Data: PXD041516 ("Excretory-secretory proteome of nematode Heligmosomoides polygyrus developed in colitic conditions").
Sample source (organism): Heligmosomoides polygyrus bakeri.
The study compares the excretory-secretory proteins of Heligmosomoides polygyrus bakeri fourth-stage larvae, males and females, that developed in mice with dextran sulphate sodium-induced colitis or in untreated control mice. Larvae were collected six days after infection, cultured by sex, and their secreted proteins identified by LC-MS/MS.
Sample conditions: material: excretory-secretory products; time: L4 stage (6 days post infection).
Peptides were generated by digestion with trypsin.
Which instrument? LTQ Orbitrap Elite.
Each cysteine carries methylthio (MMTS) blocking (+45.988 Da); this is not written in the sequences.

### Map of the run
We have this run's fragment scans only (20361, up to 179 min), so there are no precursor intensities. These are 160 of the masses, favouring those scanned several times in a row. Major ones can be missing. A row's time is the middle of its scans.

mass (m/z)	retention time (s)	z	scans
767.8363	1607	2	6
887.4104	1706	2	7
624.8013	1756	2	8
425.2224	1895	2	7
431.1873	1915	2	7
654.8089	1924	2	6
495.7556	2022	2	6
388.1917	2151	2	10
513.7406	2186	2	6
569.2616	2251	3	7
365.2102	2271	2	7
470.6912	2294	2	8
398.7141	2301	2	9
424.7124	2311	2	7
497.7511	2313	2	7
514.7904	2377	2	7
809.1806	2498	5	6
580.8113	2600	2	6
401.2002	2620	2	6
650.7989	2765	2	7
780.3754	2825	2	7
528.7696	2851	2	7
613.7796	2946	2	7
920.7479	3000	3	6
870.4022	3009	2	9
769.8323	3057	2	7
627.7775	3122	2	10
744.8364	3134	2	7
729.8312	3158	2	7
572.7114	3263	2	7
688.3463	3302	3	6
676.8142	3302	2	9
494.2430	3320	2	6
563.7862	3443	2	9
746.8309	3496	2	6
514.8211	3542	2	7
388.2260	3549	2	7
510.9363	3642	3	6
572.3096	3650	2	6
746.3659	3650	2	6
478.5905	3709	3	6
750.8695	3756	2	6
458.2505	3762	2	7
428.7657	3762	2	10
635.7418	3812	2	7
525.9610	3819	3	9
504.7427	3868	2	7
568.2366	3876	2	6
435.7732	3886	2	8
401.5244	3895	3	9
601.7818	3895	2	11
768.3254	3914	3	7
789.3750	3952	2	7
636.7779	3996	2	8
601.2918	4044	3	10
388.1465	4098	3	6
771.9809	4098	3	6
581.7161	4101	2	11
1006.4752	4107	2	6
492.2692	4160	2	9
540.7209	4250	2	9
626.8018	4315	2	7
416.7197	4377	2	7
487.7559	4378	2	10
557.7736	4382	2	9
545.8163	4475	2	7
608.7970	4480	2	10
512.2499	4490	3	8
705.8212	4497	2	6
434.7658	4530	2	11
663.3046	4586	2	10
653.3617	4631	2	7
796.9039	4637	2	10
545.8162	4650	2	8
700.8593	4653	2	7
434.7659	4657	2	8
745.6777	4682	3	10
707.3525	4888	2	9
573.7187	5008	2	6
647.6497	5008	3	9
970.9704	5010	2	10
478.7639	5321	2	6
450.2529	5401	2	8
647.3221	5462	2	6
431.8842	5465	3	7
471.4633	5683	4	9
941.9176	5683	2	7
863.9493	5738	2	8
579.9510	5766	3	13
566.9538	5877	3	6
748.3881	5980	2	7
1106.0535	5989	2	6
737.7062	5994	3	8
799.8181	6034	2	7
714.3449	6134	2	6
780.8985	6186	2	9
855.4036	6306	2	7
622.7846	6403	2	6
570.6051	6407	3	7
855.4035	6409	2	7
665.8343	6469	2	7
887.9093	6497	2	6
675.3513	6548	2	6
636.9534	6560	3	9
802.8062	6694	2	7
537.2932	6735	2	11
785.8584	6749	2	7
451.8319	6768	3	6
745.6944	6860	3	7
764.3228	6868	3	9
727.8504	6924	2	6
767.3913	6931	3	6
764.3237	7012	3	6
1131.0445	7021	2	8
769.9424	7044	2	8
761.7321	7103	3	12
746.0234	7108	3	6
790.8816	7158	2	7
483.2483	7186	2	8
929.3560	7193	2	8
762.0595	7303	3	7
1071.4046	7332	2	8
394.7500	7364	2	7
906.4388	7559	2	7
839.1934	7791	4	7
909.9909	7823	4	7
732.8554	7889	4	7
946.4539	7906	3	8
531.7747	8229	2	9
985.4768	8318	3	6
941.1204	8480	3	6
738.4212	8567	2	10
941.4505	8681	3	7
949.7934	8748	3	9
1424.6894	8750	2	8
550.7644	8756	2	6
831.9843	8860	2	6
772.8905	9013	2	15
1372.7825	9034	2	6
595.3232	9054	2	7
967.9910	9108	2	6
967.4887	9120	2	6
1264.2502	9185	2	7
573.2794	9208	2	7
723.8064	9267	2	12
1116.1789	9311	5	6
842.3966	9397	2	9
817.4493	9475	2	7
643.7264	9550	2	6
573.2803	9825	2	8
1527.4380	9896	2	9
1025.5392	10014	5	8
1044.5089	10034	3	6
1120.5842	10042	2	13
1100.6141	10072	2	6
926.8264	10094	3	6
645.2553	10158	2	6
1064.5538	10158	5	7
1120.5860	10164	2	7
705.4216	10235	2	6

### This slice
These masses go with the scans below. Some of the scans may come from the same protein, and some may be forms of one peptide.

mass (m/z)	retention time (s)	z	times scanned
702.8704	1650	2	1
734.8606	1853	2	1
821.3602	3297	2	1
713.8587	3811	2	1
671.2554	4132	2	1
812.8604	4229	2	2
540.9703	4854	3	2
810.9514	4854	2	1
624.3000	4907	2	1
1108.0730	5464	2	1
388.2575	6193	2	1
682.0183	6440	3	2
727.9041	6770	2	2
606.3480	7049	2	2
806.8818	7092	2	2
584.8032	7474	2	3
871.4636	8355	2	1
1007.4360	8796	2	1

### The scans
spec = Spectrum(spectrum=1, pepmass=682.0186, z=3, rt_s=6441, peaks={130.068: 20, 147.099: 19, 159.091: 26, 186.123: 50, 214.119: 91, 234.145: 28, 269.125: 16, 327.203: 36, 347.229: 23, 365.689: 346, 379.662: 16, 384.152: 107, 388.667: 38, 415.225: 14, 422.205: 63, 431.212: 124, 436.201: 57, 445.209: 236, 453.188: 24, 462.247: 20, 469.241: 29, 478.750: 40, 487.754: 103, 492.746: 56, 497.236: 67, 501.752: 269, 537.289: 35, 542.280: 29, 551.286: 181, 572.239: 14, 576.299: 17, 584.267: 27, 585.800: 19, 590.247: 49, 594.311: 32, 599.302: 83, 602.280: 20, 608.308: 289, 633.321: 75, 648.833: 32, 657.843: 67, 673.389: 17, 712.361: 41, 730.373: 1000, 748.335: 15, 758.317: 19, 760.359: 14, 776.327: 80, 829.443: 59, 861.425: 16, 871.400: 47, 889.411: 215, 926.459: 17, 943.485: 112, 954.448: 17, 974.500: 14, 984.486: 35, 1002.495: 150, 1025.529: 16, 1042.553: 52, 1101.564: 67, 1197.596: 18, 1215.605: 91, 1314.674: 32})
Fragment ions: y(7) = 730.373, y(7)(2+) = 365.689, b(9)(2+) = 608.308, b(7)(2+) = 501.752, b(6)(2+) = 445.209, b(6) = 889.411, b(8)(2+) = 551.286, b(7) = 1002.495, y(9) = 943.485, internal PGND = 384.152, internal VN = 214.119, b(9) = 1215.605, b(9)-H2O(2+) = 599.302, b(5) = 776.327, y(6) = 633.321, b(8) = 1101.564, b(10)(2+) = 657.843, internal PGNDI = 497.236, y(8) = 829.443, b(6)-H2O(2+) = 436.201, b(7)-H2O(2+) = 492.746, y(10) = 1042.553, internal VN-CO = 186.123, b(4) = 590.247, b(6)-H2O = 871.400, y(7)-H2O = 712.361, b(5)(2+) = 388.667, internal IVN = 327.203, b(7)-H2O = 984.486, b(10)-H2O(2+) = 648.833, b(10) = 1314.674, b(8)-H2O(2+) = 542.280, y(2) = 234.145, internal PGNDIS = 584.267, imm. W = 159.091, b(3) = 453.188, y(3) = 347.229, b(5)-H2O = 758.317, b(9)-H2O = 1197.596, y(9)-NH3 = 926.459, y(5) = 576.299, internal PGN = 269.125, y(10)-NH3 = 1025.529, b(5)-H2O(2+) = 379.662, a(5) = 748.335, b(4)-H2O = 572.239, y(8)(2+) = 415.225, a(7) = 974.500
Shortlist: {"EWHHWLIVNVPGNDISK": 0.99}

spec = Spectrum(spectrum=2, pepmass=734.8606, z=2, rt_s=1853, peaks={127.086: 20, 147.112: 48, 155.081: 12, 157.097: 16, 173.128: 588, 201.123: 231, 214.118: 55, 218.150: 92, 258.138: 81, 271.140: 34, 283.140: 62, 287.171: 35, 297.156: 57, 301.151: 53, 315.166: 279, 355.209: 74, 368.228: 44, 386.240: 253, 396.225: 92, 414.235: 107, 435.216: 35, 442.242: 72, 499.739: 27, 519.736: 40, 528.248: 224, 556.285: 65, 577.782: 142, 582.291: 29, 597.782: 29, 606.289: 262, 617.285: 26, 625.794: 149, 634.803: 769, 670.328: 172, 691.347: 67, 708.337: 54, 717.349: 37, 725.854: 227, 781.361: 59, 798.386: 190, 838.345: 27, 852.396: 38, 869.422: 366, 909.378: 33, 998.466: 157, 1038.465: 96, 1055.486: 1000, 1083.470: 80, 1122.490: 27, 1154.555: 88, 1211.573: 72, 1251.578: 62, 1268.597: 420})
Fragment ions: y(10) = 1055.486, y(13)(2+) = 634.803, a(2) = 173.128, y(13) = 1268.597, y(8) = 869.422, b(4) = 315.166, y(12)(2+) = 606.289, a(5) = 386.240, b(2) = 201.123, p-H2O(2+) = 725.854, y(10)(2+) = 528.248, y(7) = 798.386, y(6) = 670.328, y(9) = 998.466, y(13)-H2O(2+) = 625.794, y(11)(2+) = 577.782, b(5) = 414.235, y(10)-NH3 = 1038.465, b(5)-H2O = 396.225, y(2) = 218.150, y(11) = 1154.555, y(3) = 355.209, y(4) = 442.242, y(12) = 1211.573, y(14)(2+) = 691.347, y(5) = 556.285, b(13) = 1251.578, y(7)-NH3 = 781.361, b(4)-H2O = 297.156, internal GGV = 214.118, y(1) = 147.112, y(10)-NH3(2+) = 519.736, y(8)-NH3 = 852.396, a(4) = 287.171, y(8)(2+) = 435.216, internal GGVG = 271.140, y(12)-NH3(2+) = 597.782, b(7)-H2O = 582.291, y(9)(2+) = 499.739, b(13)-H2O(2+) = 617.285, internal GV = 157.097
Shortlist: {"SIGGVGEAQNNSHAK": 0.99}

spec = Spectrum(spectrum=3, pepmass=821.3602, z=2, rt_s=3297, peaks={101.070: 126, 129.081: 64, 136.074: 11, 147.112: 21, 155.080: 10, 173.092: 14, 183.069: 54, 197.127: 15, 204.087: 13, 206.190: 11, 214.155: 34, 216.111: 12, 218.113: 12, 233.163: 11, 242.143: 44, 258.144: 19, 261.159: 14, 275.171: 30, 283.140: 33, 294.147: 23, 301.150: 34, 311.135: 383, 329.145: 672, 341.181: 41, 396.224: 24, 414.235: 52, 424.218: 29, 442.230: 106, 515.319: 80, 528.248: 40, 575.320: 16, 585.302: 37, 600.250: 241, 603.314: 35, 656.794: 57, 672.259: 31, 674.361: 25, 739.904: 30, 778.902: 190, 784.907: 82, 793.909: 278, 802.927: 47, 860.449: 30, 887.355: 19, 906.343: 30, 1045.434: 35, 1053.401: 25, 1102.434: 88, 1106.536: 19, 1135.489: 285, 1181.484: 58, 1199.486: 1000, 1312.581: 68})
Fragment ions: y(11) = 1199.486, b(3) = 329.145, b(3)-H2O = 311.135, y(11)-CH4SO = 1135.489, y(11)(2+) = 600.250, imm. Q = 101.070, b(4) = 442.230, y(10) = 1102.434, y(12) = 1312.581, y(11)-H2O = 1181.484, y(12)(2+) = 656.794, a(4) = 414.235, y(4) = 528.248, a(3) = 301.150, b(4)-H2O = 424.218, internal QLPG = 396.224, y(2) = 294.147, y(1) = 147.112, y(7) = 887.355, a(2) = 173.092, imm. Y = 136.074, internal PG = 155.080
Shortlist: {"EAQLPGGTDEDAYM(ox)K isolated at M+1": 0.99}

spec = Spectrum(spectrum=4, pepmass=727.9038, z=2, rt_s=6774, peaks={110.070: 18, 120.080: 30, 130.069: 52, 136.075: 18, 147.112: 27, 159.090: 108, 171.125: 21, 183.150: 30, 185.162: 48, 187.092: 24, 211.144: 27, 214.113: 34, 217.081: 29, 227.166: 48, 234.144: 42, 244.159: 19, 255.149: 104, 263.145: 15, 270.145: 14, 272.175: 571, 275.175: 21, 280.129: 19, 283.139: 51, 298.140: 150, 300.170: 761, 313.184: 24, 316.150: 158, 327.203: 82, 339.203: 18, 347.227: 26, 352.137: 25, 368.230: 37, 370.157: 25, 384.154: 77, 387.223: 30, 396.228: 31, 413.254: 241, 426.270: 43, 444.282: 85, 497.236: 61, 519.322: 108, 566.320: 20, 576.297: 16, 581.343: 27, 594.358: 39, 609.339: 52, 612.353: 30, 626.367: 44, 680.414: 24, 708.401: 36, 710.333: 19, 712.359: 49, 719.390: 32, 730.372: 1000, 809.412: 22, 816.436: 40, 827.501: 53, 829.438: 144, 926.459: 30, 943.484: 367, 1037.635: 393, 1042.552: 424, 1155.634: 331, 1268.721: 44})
Compared with scan 1, the neutral mass is about 589.24 Da lighter. The peaks in common include scan 1's y(2), y(3), y(5), y(7), y(8), y(9) and y(10). Moved by the same mass: that scan's b(6) to 300.170 (b(2) here), b(7) to 413.254 (b(3) here), b(9) to 626.367 (b(5) here).
Fragment ions: y(7) = 730.372, b(2) = 300.170, a(2) = 272.175, y(10) = 1042.552, y(9) = 943.484, y(11) = 1155.634, b(3) = 413.254, internal DIS = 316.150, internal DIS-H2O = 298.140, y(8) = 829.438, imm. W = 159.090, internal IVN = 327.203, internal PGND = 384.154, internal PGNDI = 497.236, b(5)-NH3 = 609.339, y(7)-H2O = 712.359, b(5) = 626.367, y(12) = 1268.721, internal IVNV = 426.270, y(2) = 234.144, b(6)-NH3 = 708.401, p-NH3(2+) = 719.390, y(9)-NH3 = 926.459, y(1) = 147.112, y(3) = 347.227, internal VNV = 313.184, y(5) = 576.297
Shortlist: {"WLIVNVPGNDISK": 0.99}

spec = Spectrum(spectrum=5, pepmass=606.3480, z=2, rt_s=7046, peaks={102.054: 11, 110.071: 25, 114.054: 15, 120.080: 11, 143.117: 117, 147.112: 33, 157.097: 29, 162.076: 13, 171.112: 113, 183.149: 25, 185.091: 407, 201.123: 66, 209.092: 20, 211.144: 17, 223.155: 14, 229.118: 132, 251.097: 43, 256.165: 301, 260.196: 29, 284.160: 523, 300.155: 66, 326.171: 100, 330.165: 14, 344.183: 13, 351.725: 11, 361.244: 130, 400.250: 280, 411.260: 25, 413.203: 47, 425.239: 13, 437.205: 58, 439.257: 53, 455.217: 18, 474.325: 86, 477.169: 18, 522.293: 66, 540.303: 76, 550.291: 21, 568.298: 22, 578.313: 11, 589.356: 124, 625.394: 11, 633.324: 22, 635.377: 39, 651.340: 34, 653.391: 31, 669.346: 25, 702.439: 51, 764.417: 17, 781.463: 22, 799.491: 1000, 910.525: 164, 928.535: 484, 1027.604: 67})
Fragment ions: y(7) = 799.491, b(3) = 284.160, y(8) = 928.535, b(2) = 185.091, a(3) = 256.165, y(7)(2+) = 400.250, y(8)-H2O = 910.525, internal VE = 229.118, y(3) = 361.244, y(5) = 589.356, internal AV-CO = 143.117, internal AV = 171.112, internal VEP = 326.171, y(4) = 474.325, internal PIDIT = 540.303, y(9) = 1027.604, internal AVE = 300.155, internal VE-CO = 201.123, internal VEPI = 439.257, y(6) = 702.439, b(4) = 413.203, y(1) = 147.112, a(2) = 157.097, y(2) = 260.196, internal PI-CO = 183.149, internal PI = 211.144, b(1) = 114.054, internal DIT = 330.165, y(6)(2+) = 351.725, imm. E = 102.054
Shortlist: {"(ac)-AAVEPIDITLK": 0.99}

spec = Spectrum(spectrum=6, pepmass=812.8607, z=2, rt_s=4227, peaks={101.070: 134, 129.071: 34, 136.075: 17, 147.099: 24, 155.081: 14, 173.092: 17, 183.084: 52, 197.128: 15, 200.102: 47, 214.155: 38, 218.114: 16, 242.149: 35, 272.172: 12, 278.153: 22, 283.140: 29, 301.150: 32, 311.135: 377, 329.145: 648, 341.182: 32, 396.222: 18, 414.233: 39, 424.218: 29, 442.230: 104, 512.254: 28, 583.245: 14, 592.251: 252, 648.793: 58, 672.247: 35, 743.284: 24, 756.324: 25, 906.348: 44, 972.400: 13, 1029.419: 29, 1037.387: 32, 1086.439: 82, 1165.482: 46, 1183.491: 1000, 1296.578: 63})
Fragment ions: y(11) = 1183.491, b(3) = 329.145, b(3)-H2O = 311.135, y(11)(2+) = 592.251, imm. Q = 101.070, b(4) = 442.230, y(10) = 1086.439, y(12) = 1296.578, y(12)(2+) = 648.793, internal AQ = 200.102, y(11)-H2O = 1165.482, a(4) = 414.233, internal QL-CO = 214.155, internal QL = 242.149, a(3) = 301.150, y(9) = 1029.419, b(4)-H2O = 424.218, y(4) = 512.254, y(6) = 756.324, y(2) = 278.153, internal QLPG = 396.222, imm. Y = 136.075, a(2) = 173.092, internal PG = 155.081, y(11)-H2O(2+) = 583.245, y(8) = 972.400
Shortlist: {"EAQLPGGTDEDAYMK": 0.99}

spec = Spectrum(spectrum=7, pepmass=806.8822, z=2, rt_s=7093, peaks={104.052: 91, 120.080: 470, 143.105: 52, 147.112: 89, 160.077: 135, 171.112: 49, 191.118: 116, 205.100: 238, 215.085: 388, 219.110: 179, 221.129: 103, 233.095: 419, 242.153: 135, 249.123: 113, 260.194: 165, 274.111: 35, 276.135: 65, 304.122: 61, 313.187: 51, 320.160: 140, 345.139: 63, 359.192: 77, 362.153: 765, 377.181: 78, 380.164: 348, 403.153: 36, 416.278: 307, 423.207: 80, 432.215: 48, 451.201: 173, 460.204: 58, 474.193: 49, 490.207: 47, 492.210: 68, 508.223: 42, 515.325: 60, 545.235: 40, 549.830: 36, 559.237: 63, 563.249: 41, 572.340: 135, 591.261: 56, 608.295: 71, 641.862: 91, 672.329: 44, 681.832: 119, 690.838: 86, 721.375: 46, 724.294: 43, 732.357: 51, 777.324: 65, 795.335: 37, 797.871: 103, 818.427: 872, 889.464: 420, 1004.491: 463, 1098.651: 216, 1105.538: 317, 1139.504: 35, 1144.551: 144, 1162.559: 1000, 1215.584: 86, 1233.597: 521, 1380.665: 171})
Fragment ions: y(12) = 1162.559, y(8) = 818.427, b(3)-H2O = 362.153, y(13) = 1233.597, imm. F = 120.080, y(10) = 1004.491, y(9) = 889.464, b(2) = 233.095, b(2)-H2O = 215.085, b(3) = 380.164, y(11) = 1105.538, a(2) = 205.100, b(4) = 451.201, y(14) = 1380.665, y(2) = 260.194, y(12)-H2O = 1144.551, internal TFA = 320.160, y(14)-H2O(2+) = 681.832, internal TF = 249.123, p-H2O(2+) = 797.871, internal TF-CO = 221.129, imm. M = 104.052, y(1) = 147.112, y(13)-H2O = 1215.584, y(14)(2+) = 690.838, a(4) = 423.207, internal TFAG = 377.181, y(13)-H2O(2+) = 608.295, internal FAG = 276.135, b(8)-H2O = 777.324, internal PCGVGV = 559.237, internal AGTD = 345.139, b(6)-H2O = 591.261, y(15)-H2O(2+) = 732.357, internal GVGV = 313.187, b(5)-H2O = 490.207, y(7) = 721.375, b(7) = 724.294, b(5) = 508.223, b(8) = 795.335
Shortlist: {"MTFAGTDAPCGVGVLK": 0.99}

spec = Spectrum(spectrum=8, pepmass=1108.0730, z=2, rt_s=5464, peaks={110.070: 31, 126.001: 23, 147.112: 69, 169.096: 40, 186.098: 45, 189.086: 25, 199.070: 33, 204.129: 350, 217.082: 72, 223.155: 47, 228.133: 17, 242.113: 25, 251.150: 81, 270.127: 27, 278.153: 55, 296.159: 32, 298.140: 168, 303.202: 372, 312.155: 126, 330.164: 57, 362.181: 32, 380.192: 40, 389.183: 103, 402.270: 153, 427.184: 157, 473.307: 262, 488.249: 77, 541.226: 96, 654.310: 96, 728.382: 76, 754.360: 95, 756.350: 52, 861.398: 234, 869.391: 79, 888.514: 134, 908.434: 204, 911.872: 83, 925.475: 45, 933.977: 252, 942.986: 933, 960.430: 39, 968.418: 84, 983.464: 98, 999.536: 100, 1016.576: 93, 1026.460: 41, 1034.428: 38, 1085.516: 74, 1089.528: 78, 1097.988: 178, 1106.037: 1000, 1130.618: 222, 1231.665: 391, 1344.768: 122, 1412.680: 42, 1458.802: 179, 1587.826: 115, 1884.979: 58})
Fragment ions: y(18)(2+) = 942.986, y(12) = 1231.665, y(3) = 303.202, y(5) = 473.307, y(18)-H2O(2+) = 933.977, y(11) = 1130.618, y(14) = 1458.802, internal PAE = 298.140, internal PAEE = 427.184, y(4) = 402.270, y(9) = 888.514, b(3)-H2O = 312.155, y(13) = 1344.768, y(15) = 1587.826, y(19)(2+) = 999.536, b(9) = 983.464, internal PAEEN = 541.226, internal PAEENL = 654.310, y(10) = 1016.576, b(2) = 217.082, y(1) = 147.112, y(18) = 1884.979, b(3) = 330.164, b(7) = 756.350, internal PA = 169.096, b(2)-H2O = 199.070, a(2) = 189.086, internal NL = 228.133
Shortlist: {"DTLPAEENLTNQNTSIAVVGK isolated at M+1": 0.99}

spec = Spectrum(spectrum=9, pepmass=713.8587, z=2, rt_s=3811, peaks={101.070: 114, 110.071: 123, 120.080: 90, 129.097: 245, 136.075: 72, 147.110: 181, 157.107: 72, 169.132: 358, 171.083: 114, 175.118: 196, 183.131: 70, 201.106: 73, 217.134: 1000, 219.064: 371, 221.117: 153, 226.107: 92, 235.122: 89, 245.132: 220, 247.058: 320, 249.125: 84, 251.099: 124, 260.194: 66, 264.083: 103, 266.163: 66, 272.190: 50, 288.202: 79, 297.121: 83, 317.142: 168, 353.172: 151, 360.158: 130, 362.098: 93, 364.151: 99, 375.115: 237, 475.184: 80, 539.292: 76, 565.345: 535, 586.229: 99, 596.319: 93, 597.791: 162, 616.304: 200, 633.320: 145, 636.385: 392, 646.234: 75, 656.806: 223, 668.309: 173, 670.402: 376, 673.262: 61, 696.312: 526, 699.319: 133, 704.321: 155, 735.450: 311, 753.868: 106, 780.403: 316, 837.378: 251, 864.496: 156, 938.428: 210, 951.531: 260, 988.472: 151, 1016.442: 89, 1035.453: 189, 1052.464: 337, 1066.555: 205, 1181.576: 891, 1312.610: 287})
Fragment ions: a(2) = 217.134, y(11) = 1181.576, y(5) = 565.345, y(6) = 636.385, y(7) = 735.450, y(12) = 1312.610, y(9) = 951.531, y(12)(2+) = 656.806, b(2) = 245.132, y(10) = 1066.555, y(1) = 147.110, y(8) = 864.496, b(3) = 360.158, imm. H = 110.071, internal MDD = 362.098, b(4) = 475.184, b(6)-H2O = 673.262
Shortlist: {"IMDDSEVAPHLAK isolated at M+1": 0.99}

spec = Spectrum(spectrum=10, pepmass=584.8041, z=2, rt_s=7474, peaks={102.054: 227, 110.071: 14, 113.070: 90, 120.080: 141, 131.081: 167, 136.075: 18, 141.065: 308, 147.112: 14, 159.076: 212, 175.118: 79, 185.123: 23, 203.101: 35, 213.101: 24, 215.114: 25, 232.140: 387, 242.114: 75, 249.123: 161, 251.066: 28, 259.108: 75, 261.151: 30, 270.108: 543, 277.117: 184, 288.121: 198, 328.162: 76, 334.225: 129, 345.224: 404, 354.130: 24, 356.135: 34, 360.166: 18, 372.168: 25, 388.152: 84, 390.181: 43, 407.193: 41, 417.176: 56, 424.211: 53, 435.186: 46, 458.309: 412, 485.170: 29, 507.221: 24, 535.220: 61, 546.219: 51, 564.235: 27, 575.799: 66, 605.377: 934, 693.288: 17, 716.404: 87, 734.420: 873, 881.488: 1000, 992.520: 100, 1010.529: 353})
Fragment ions: y(7) = 881.488, y(5) = 605.377, y(6) = 734.420, b(3)-H2O = 270.108, y(4) = 458.309, y(3) = 345.224, y(2) = 232.140, y(8) = 1010.529, b(2)-H2O = 141.065, imm. E = 102.054, b(2) = 159.076, b(3) = 288.121, internal EF = 277.117, a(2) = 131.081, internal EF-CO = 249.123, imm. F = 120.080, y(8)-H2O = 992.520, y(6)-H2O = 716.404, y(1) = 175.118, internal EF-H2O = 259.108, p-H2O(2+) = 575.799, b(4)-H2O = 417.176, b(5)-H2O = 546.219, b(4) = 435.186, a(4) = 407.193, b(5) = 564.235, y(2)-NH3 = 215.114, b(6)-H2O = 693.288
Shortlist: {"GTEFEFLLGR": 0.99}

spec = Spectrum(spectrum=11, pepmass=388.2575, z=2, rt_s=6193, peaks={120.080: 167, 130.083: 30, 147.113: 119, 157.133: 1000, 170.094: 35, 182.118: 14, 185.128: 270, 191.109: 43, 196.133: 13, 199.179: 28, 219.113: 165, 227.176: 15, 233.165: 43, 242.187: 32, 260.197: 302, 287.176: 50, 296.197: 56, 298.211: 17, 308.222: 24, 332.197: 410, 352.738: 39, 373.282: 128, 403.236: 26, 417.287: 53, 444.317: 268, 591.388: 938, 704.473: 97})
Fragment ions: a(2) = 157.133, y(5) = 591.388, b(3) = 332.197, y(2) = 260.197, b(2) = 185.128, y(4) = 444.317, imm. F = 120.080, internal FA = 219.113, y(3) = 373.282, y(1) = 147.113, y(6) = 704.473, y(5)(2+) = 296.197, y(6)(2+) = 352.738, y(2)-H2O = 242.187, b(4) = 403.236, internal AII = 298.211, internal II = 227.176
Shortlist: {"ALFAIIK": 0.98}

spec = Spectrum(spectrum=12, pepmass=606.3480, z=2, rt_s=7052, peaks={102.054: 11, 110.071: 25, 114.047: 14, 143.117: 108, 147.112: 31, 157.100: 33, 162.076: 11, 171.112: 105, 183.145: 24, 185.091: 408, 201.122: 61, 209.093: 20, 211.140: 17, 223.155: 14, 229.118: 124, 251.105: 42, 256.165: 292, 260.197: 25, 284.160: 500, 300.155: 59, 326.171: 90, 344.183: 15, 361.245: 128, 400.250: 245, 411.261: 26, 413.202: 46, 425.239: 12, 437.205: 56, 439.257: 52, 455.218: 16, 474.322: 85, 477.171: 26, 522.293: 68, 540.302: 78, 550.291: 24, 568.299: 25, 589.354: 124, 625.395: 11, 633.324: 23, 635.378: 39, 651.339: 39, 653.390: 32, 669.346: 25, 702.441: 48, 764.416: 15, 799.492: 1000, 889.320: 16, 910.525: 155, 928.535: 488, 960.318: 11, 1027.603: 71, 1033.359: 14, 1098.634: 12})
Same precursor as scan 5 and at about the same time. Shared peaks include that scan's y(3), y(4), y(5), y(6), y(7), y(7)(2+), y(8) and y(9).
Fragment ions: y(7) = 799.492, b(3) = 284.160, y(8) = 928.535, b(2) = 185.091, a(3) = 256.165, y(7)(2+) = 400.250, y(8)-H2O = 910.525, y(3) = 361.245, y(5) = 589.354, internal VE = 229.118, internal AV-CO = 143.117, internal AV = 171.112, internal VEP = 326.171, y(4) = 474.322, internal PIDIT = 540.302, y(9) = 1027.603, internal VE-CO = 201.122, internal AVE = 300.155, internal VEPI = 439.257, y(6) = 702.441, b(4) = 413.202, a(2) = 157.100, internal PIDITL = 653.390, y(1) = 147.112, y(2) = 260.197, y(10) = 1098.634, imm. E = 102.054
Shortlist: {"(ac)-AAVEPIDITLK": 0.99}

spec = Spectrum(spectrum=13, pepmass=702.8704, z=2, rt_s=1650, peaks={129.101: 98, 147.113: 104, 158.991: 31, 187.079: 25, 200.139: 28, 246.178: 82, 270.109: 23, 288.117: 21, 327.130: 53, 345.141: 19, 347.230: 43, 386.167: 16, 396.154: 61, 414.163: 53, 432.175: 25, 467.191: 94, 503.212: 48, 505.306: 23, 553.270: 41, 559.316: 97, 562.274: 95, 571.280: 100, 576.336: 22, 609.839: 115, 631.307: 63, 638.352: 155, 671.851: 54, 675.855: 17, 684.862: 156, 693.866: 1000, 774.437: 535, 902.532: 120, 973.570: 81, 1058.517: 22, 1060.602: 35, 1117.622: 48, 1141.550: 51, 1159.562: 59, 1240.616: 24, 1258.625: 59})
Fragment ions: p-H2O(2+) = 693.866, y(8) = 774.437, y(14)(2+) = 638.352, y(9) = 902.532, y(13)(2+) = 609.839, y(1) = 147.113, b(13)-H2O(2+) = 571.280, y(12)(2+) = 559.316, y(10) = 973.570, b(7) = 631.307, b(14) = 1258.625, b(13) = 1159.562, b(4)-H2O = 327.130, b(5)-H2O = 414.163, b(13)-H2O = 1141.550, y(12) = 1117.622, b(6) = 503.212, y(3) = 347.230, y(11) = 1060.602, internal AK = 200.139, b(5) = 432.175, b(14)-H2O = 1240.616, b(3)-H2O = 270.109, y(6) = 576.336, b(12) = 1058.517, b(3) = 288.117, b(4) = 345.141
Shortlist: {"EGTGSAKPTAGTTVK": 0.99}

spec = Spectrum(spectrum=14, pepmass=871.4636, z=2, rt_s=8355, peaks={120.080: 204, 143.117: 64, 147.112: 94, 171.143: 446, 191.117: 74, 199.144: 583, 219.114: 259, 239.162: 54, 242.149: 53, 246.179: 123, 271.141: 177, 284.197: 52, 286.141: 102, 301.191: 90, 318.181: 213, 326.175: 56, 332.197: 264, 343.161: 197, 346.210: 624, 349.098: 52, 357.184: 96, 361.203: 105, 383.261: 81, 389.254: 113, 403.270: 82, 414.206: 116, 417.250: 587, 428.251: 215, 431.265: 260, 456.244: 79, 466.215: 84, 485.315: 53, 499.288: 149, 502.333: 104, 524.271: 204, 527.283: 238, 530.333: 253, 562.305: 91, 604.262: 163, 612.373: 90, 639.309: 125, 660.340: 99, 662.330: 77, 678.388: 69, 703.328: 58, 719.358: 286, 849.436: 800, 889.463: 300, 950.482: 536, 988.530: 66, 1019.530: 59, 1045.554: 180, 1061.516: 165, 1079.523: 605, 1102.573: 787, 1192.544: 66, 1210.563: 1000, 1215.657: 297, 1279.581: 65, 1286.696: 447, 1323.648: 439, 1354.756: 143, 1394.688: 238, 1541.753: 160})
Fragment ions: y(12) = 1102.573, y(14) = 1286.696, y(9) = 889.463, y(13) = 1215.657, y(7) = 719.358, b(6) = 527.283, a(5) = 428.251, b(4) = 343.161, y(11) = 1045.554, internal GGVG = 271.141, a(6) = 499.288, b(3) = 286.141, y(1) = 147.112, y(4) = 466.215, b(5) = 456.244, y(6) = 662.330, y(10) = 988.530, a(2) = 143.117, internal GIA = 242.149
Shortlist: {"GLDGIAIGGVGIGPVGCIK": 0.90}

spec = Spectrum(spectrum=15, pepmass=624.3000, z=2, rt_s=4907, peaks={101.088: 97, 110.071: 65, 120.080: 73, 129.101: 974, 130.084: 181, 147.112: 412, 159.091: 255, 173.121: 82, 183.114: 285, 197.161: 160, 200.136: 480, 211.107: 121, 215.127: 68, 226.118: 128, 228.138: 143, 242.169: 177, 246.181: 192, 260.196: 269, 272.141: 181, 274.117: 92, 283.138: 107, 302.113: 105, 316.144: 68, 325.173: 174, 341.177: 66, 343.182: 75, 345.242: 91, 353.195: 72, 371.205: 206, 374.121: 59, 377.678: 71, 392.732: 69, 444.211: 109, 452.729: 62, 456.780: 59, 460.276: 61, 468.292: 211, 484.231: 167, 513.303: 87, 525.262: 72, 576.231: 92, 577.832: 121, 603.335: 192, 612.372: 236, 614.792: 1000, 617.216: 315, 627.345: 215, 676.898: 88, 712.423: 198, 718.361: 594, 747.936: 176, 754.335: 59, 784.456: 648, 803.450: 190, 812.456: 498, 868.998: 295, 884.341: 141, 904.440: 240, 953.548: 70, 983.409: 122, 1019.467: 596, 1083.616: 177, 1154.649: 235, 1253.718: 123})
Fragment ions: p-H2O(2+) = 614.792, y(1)-H2O = 129.101, y(8) = 1019.467, y(6) = 718.361, a(2) = 200.136, y(1) = 147.112, imm. W = 159.091, y(7) = 904.440, y(5) = 603.335, y(2) = 246.181, y(1)-NH3 = 130.084, b(2) = 228.138, b(7)-H2O = 884.341, b(8)-H2O = 983.409, b(2)-NH3 = 211.107, y(7)-NH3(2+) = 444.211, y(7)(2+) = 452.729, internal DEE = 374.121
Shortlist: {"QVDWDEEVVK isolated at M+1": 0.99}

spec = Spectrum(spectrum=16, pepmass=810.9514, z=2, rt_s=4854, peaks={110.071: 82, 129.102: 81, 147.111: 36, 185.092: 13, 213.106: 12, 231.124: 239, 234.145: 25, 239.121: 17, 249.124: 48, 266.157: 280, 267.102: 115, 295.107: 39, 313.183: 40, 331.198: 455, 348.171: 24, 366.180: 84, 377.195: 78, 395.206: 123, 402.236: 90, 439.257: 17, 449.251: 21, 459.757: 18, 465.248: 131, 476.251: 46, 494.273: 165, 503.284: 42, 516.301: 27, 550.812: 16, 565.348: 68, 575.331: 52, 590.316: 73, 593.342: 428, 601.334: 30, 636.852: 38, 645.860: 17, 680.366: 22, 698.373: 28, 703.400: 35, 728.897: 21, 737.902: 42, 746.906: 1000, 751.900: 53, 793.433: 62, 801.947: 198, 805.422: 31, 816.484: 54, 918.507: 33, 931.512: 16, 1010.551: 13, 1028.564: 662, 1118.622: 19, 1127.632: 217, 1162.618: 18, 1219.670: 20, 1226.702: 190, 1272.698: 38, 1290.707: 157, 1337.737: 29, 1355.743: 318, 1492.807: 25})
Fragment ions: y(14)(2+) = 746.906, y(10) = 1028.564, y(3) = 331.198, b(5) = 593.342, y(13) = 1355.743, y(11) = 1127.632, p-H2O(2+) = 801.947, y(12) = 1226.702, b(4) = 494.273, b(12) = 1290.707, internal HEVV = 465.248, b(3) = 395.206, y(4) = 402.236, internal HEV = 366.180, imm. H = 110.071, y(1)-H2O = 129.102, b(3)-H2O = 377.195, y(6) = 590.316, a(5) = 565.348, y(8) = 816.484, b(5)-H2O = 575.331, b(14)(2+) = 737.902, y(5) = 503.284, b(12)-H2O = 1272.698, b(12)-H2O(2+) = 636.852, y(1) = 147.111, y(7) = 703.400, b(8) = 918.507, b(7) = 805.422, b(11)-H2O(2+) = 601.334, y(13)-H2O = 1337.737, b(9)(2+) = 516.301, y(2) = 234.145, y(14) = 1492.807, b(14)-H2O(2+) = 728.897, b(11) = 1219.670, b(10) = 1118.622, b(8)(2+) = 459.757, b(12)(2+) = 645.860, internal PDIL = 439.257, b(10)-H2O(2+) = 550.812, y(9) = 931.512, internal PS = 185.092, y(10)-H2O = 1010.551
Shortlist: {"KHEVVPDILSTAPSK": 0.99}

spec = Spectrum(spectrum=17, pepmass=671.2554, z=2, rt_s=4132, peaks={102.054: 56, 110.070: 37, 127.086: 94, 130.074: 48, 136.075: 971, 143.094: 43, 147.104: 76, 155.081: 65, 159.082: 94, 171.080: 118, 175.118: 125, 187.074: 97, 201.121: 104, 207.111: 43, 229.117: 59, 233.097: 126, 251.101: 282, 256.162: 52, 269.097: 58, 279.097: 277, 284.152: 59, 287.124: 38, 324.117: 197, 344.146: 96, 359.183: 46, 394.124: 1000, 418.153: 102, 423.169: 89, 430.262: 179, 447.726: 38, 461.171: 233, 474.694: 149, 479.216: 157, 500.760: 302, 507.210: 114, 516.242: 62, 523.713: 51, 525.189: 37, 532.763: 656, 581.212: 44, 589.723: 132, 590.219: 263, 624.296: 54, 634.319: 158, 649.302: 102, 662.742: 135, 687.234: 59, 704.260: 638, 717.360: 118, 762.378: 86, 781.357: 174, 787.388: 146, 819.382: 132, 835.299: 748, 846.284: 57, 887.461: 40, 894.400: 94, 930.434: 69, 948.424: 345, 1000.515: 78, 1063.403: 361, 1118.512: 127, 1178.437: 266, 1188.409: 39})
Fragment ions: b(3) = 394.124, imm. Y = 136.075, y(6) = 835.299, y(5) = 704.260, y(8) = 1063.403, a(2) = 251.101, b(2) = 279.097, y(9) = 1178.437, y(4) = 590.219, y(3) = 461.171, y(2) = 324.117, a(4) = 479.216, y(7)(2+) = 474.694, p-NH3(2+) = 662.742, y(9)(2+) = 589.723, y(1) = 175.118, b(4) = 507.210, internal DL-CO = 201.121, y(6)(2+) = 418.153, internal DDL = 344.146, y(5)-NH3 = 687.234, internal DL = 229.117, imm. E = 102.054, y(9)-NH3(2+) = 581.212, imm. H = 110.070
Shortlist: {"YDDLMNEHCR": 0.99}

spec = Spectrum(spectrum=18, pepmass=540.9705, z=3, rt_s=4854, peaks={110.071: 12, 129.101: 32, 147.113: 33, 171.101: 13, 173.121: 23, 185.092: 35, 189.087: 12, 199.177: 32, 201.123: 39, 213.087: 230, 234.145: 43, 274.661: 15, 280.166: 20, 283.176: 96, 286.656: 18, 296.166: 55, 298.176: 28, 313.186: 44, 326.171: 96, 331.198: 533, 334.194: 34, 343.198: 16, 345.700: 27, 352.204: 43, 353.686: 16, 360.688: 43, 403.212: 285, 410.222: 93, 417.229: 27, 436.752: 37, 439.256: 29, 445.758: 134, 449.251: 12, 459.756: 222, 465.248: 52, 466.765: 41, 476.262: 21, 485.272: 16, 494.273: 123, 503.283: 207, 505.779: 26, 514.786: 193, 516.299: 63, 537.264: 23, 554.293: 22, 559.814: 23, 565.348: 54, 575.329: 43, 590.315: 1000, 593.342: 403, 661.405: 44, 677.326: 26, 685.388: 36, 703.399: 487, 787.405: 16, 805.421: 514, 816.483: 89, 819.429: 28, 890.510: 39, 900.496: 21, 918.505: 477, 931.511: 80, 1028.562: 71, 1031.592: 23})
Same neutral mass as scan 16, in a different charge state and at about the same time. Shared peaks include scan 16's y(2), y(3), y(5), y(6), y(7), y(8), y(9) and y(10).
Fragment ions: y(6) = 590.315, y(3) = 331.198, b(7) = 805.421, y(7) = 703.399, b(8) = 918.505, b(5) = 593.342, b(7)(2+) = 403.212, internal PD = 213.087, b(8)(2+) = 459.756, y(5) = 503.283, y(10)(2+) = 514.786, b(4) = 494.273, internal PDI = 326.171, y(8) = 816.483, y(9) = 931.511, y(10) = 1028.562, b(9)(2+) = 516.299, a(5) = 565.348, internal HEVV = 465.248, y(3)-H2O = 313.186, y(7)(2+) = 352.204, b(5)-H2O = 575.329, y(2) = 234.145, a(8) = 890.510, internal LS = 201.123, y(7)-H2O = 685.388, internal PS = 185.092, y(1) = 147.113, y(1)-H2O = 129.101, internal PDIL = 439.256, b(6)(2+) = 345.700, y(10)-H2O(2+) = 505.779, b(10)(2+) = 559.814, b(9) = 1031.592, b(4)-H2O = 476.262, b(8)-H2O = 900.496, y(6)-H2O(2+) = 286.656, y(7)-H2O(2+) = 343.198, b(7)-H2O = 787.405, y(5)-H2O = 485.272, imm. H = 110.071, internal ST = 189.087
Shortlist: {"KHEVVPDILSTAPSK": 0.99}

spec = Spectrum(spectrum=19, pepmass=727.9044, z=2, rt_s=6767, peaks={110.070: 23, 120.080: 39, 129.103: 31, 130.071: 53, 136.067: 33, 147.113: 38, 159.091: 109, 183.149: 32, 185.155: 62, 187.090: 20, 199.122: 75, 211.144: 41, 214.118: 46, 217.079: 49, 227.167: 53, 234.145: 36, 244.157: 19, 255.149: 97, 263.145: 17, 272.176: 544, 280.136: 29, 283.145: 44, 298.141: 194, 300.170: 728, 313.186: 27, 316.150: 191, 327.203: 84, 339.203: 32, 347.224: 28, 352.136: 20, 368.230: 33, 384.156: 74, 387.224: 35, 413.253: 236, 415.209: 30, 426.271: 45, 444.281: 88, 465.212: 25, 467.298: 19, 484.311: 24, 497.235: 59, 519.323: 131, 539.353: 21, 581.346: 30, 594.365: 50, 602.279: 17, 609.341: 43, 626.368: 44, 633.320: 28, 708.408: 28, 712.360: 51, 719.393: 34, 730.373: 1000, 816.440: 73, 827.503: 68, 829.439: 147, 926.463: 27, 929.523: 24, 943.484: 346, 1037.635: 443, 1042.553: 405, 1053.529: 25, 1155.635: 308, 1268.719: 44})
The same precursor as scan 4 and at about the same time. Recurring here: scan 4's y(1), y(2), y(7), y(8), y(9), y(10), y(11) and y(12).
Fragment ions: y(7) = 730.373, b(2) = 300.170, a(2) = 272.176, y(10) = 1042.553, y(9) = 943.484, y(11) = 1155.635, b(3) = 413.253, internal DIS-H2O = 298.141, internal DIS = 316.150, y(8) = 829.439, imm. W = 159.091, internal IVN = 327.203, internal PGNDI = 497.235, y(7)-H2O = 712.360, internal VN = 214.118, internal IVNV = 426.271, b(5) = 626.368, y(12) = 1268.719, b(5)-NH3 = 609.341, y(1) = 147.113, y(2) = 234.145, p-NH3(2+) = 719.393, y(1)-H2O = 129.103, y(6) = 633.320, b(6)-NH3 = 708.408, y(9)-NH3 = 926.463, internal VNV = 313.186
Shortlist: {"WLIVNVPGNDISK": 0.99}

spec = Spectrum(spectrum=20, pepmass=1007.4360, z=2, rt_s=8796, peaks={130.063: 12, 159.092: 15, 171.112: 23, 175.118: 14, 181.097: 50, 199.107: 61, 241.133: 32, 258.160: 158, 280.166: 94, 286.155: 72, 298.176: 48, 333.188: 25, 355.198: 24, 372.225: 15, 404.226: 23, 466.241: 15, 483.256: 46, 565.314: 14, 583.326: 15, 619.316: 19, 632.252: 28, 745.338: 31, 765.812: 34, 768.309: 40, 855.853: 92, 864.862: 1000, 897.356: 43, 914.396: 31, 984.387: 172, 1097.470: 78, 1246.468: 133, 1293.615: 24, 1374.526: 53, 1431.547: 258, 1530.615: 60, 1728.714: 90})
Fragment ions: y(16)(2+) = 864.862, y(13) = 1431.547, y(9) = 984.387, a(2) = 258.160, y(11) = 1246.468, internal VPT-H2O = 280.166, y(16)-H2O(2+) = 855.853, y(16) = 1728.714, y(10) = 1097.470, b(2) = 286.155, internal PT = 199.107, y(14) = 1530.615, y(12) = 1374.526, internal PT-H2O = 181.097, internal VPT = 298.176, internal PTVGQ = 483.256, y(8) = 897.356, y(7) = 768.309, y(14)(2+) = 765.812, y(17)(2+) = 914.396, internal PTVGQC = 632.252, y(3) = 333.188, internal PTVG = 355.198, internal PT-CO = 171.112, y(4) = 404.226, y(6) = 619.316, b(5) = 583.326, b(4)-H2O = 466.241, imm. W = 159.092, y(1) = 175.118, b(5)-H2O = 565.314
Shortlist: {"WVPTVGQCISECSQASAR": 0.99}

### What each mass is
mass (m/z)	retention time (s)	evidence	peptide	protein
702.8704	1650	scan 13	EGTGSAKPTAGTTVK	peptidylprolyl isomerase (A0A3P8FXN5)
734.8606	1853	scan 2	SIGGVGEAQNNSHAK	L-dopachrome isomerase (A0A3P8DRG6)
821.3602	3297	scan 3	EAQLPGGTDEDAYM(ox)K isolated at M+1	Inhibitor_I29 domain-containing protein (A0A183GAU8)
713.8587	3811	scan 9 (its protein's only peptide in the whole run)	IMDDSEVAPHLAK isolated at M+1	Proteasome endopeptidase complex (A0A8L8K015) (rests on one peptide)
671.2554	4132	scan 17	YDDLMNEHCR	ShKT domain-containing protein (A0A3P8D883)
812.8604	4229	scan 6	EAQLPGGTDEDAYMK	Inhibitor_I29 domain-containing protein (A0A183GAU8)
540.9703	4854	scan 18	KHEVVPDILSTAPSK	Phosphatidylethanolamine-binding protein (A0A183F387)
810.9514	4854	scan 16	KHEVVPDILSTAPSK	Phosphatidylethanolamine-binding protein (A0A183F387)
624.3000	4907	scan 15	QVDWDEEVVK isolated at M+1	Inhibitor_I29 domain-containing protein (A0A183GAU8)
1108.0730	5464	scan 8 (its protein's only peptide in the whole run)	DTLPAEENLTNQNTSIAVVGK isolated at M+1	Proteasome endopeptidase complex (A0A8L8K015) (rests on one peptide)
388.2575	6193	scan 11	ALFAIIK	L-dopachrome isomerase (A0A3P8DRG6)
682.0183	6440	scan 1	EWHHWLIVNVPGNDISK	Phosphatidylethanolamine-binding protein (A0A183F387)
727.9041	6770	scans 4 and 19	WLIVNVPGNDISK	Phosphatidylethanolamine-binding protein (A0A183F387)
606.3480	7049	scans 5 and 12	(ac)-AAVEPIDITLK	peptidylprolyl isomerase (A0A3P8FXN5)
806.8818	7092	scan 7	MTFAGTDAPCGVGVLK	L-dopachrome isomerase (A0A3P8DRG6)
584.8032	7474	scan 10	GTEFEFLLGR	peptidylprolyl isomerase (A0A3P8FXN5)
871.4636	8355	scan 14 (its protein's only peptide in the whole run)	GLDGIAIGGVGIGPVGCIK	Col_cuticle_N domain-containing protein (A0A183GEC9) (rests on one peptide)
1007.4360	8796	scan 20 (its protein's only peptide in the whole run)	WVPTVGQCISECSQASAR	Sushi domain-containing protein (A0A3P8E851) (rests on one peptide)

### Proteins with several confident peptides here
- Scans 1, 4, 16, 18 and 19: 3 peptides of Phosphatidylethanolamine-binding protein (A0A183F387). These scans cover residues 15-29 and 97-113 of its 201 residues.
- Scans 2, 7 and 11: 3 peptides of L-dopachrome isomerase (HPBE_LOCUS25855, A0A3P8DRG6). These scans cover residues 34-71 of its 101 residues.
- Scans 3, 6 and 15: 2 peptides of Inhibitor_I29 domain-containing protein (HPBE_LOCUS19175, A0A183GAU8). These scans cover residues 50-59 and 64-78 of its 96 residues.
- Scans 5, 10, 12 and 13: 3 peptides of peptidylprolyl isomerase (HPBE_LOCUS21151, A0A3P8FXN5). These scans cover residues 2-12, 24-38 and 58-67 of its 137 residues.
- Scans 8 and 9: 2 peptides of Proteasome endopeptidase complex (A0A8L8K015). These scans cover residues 187-207 and 213-225 of its 240 residues.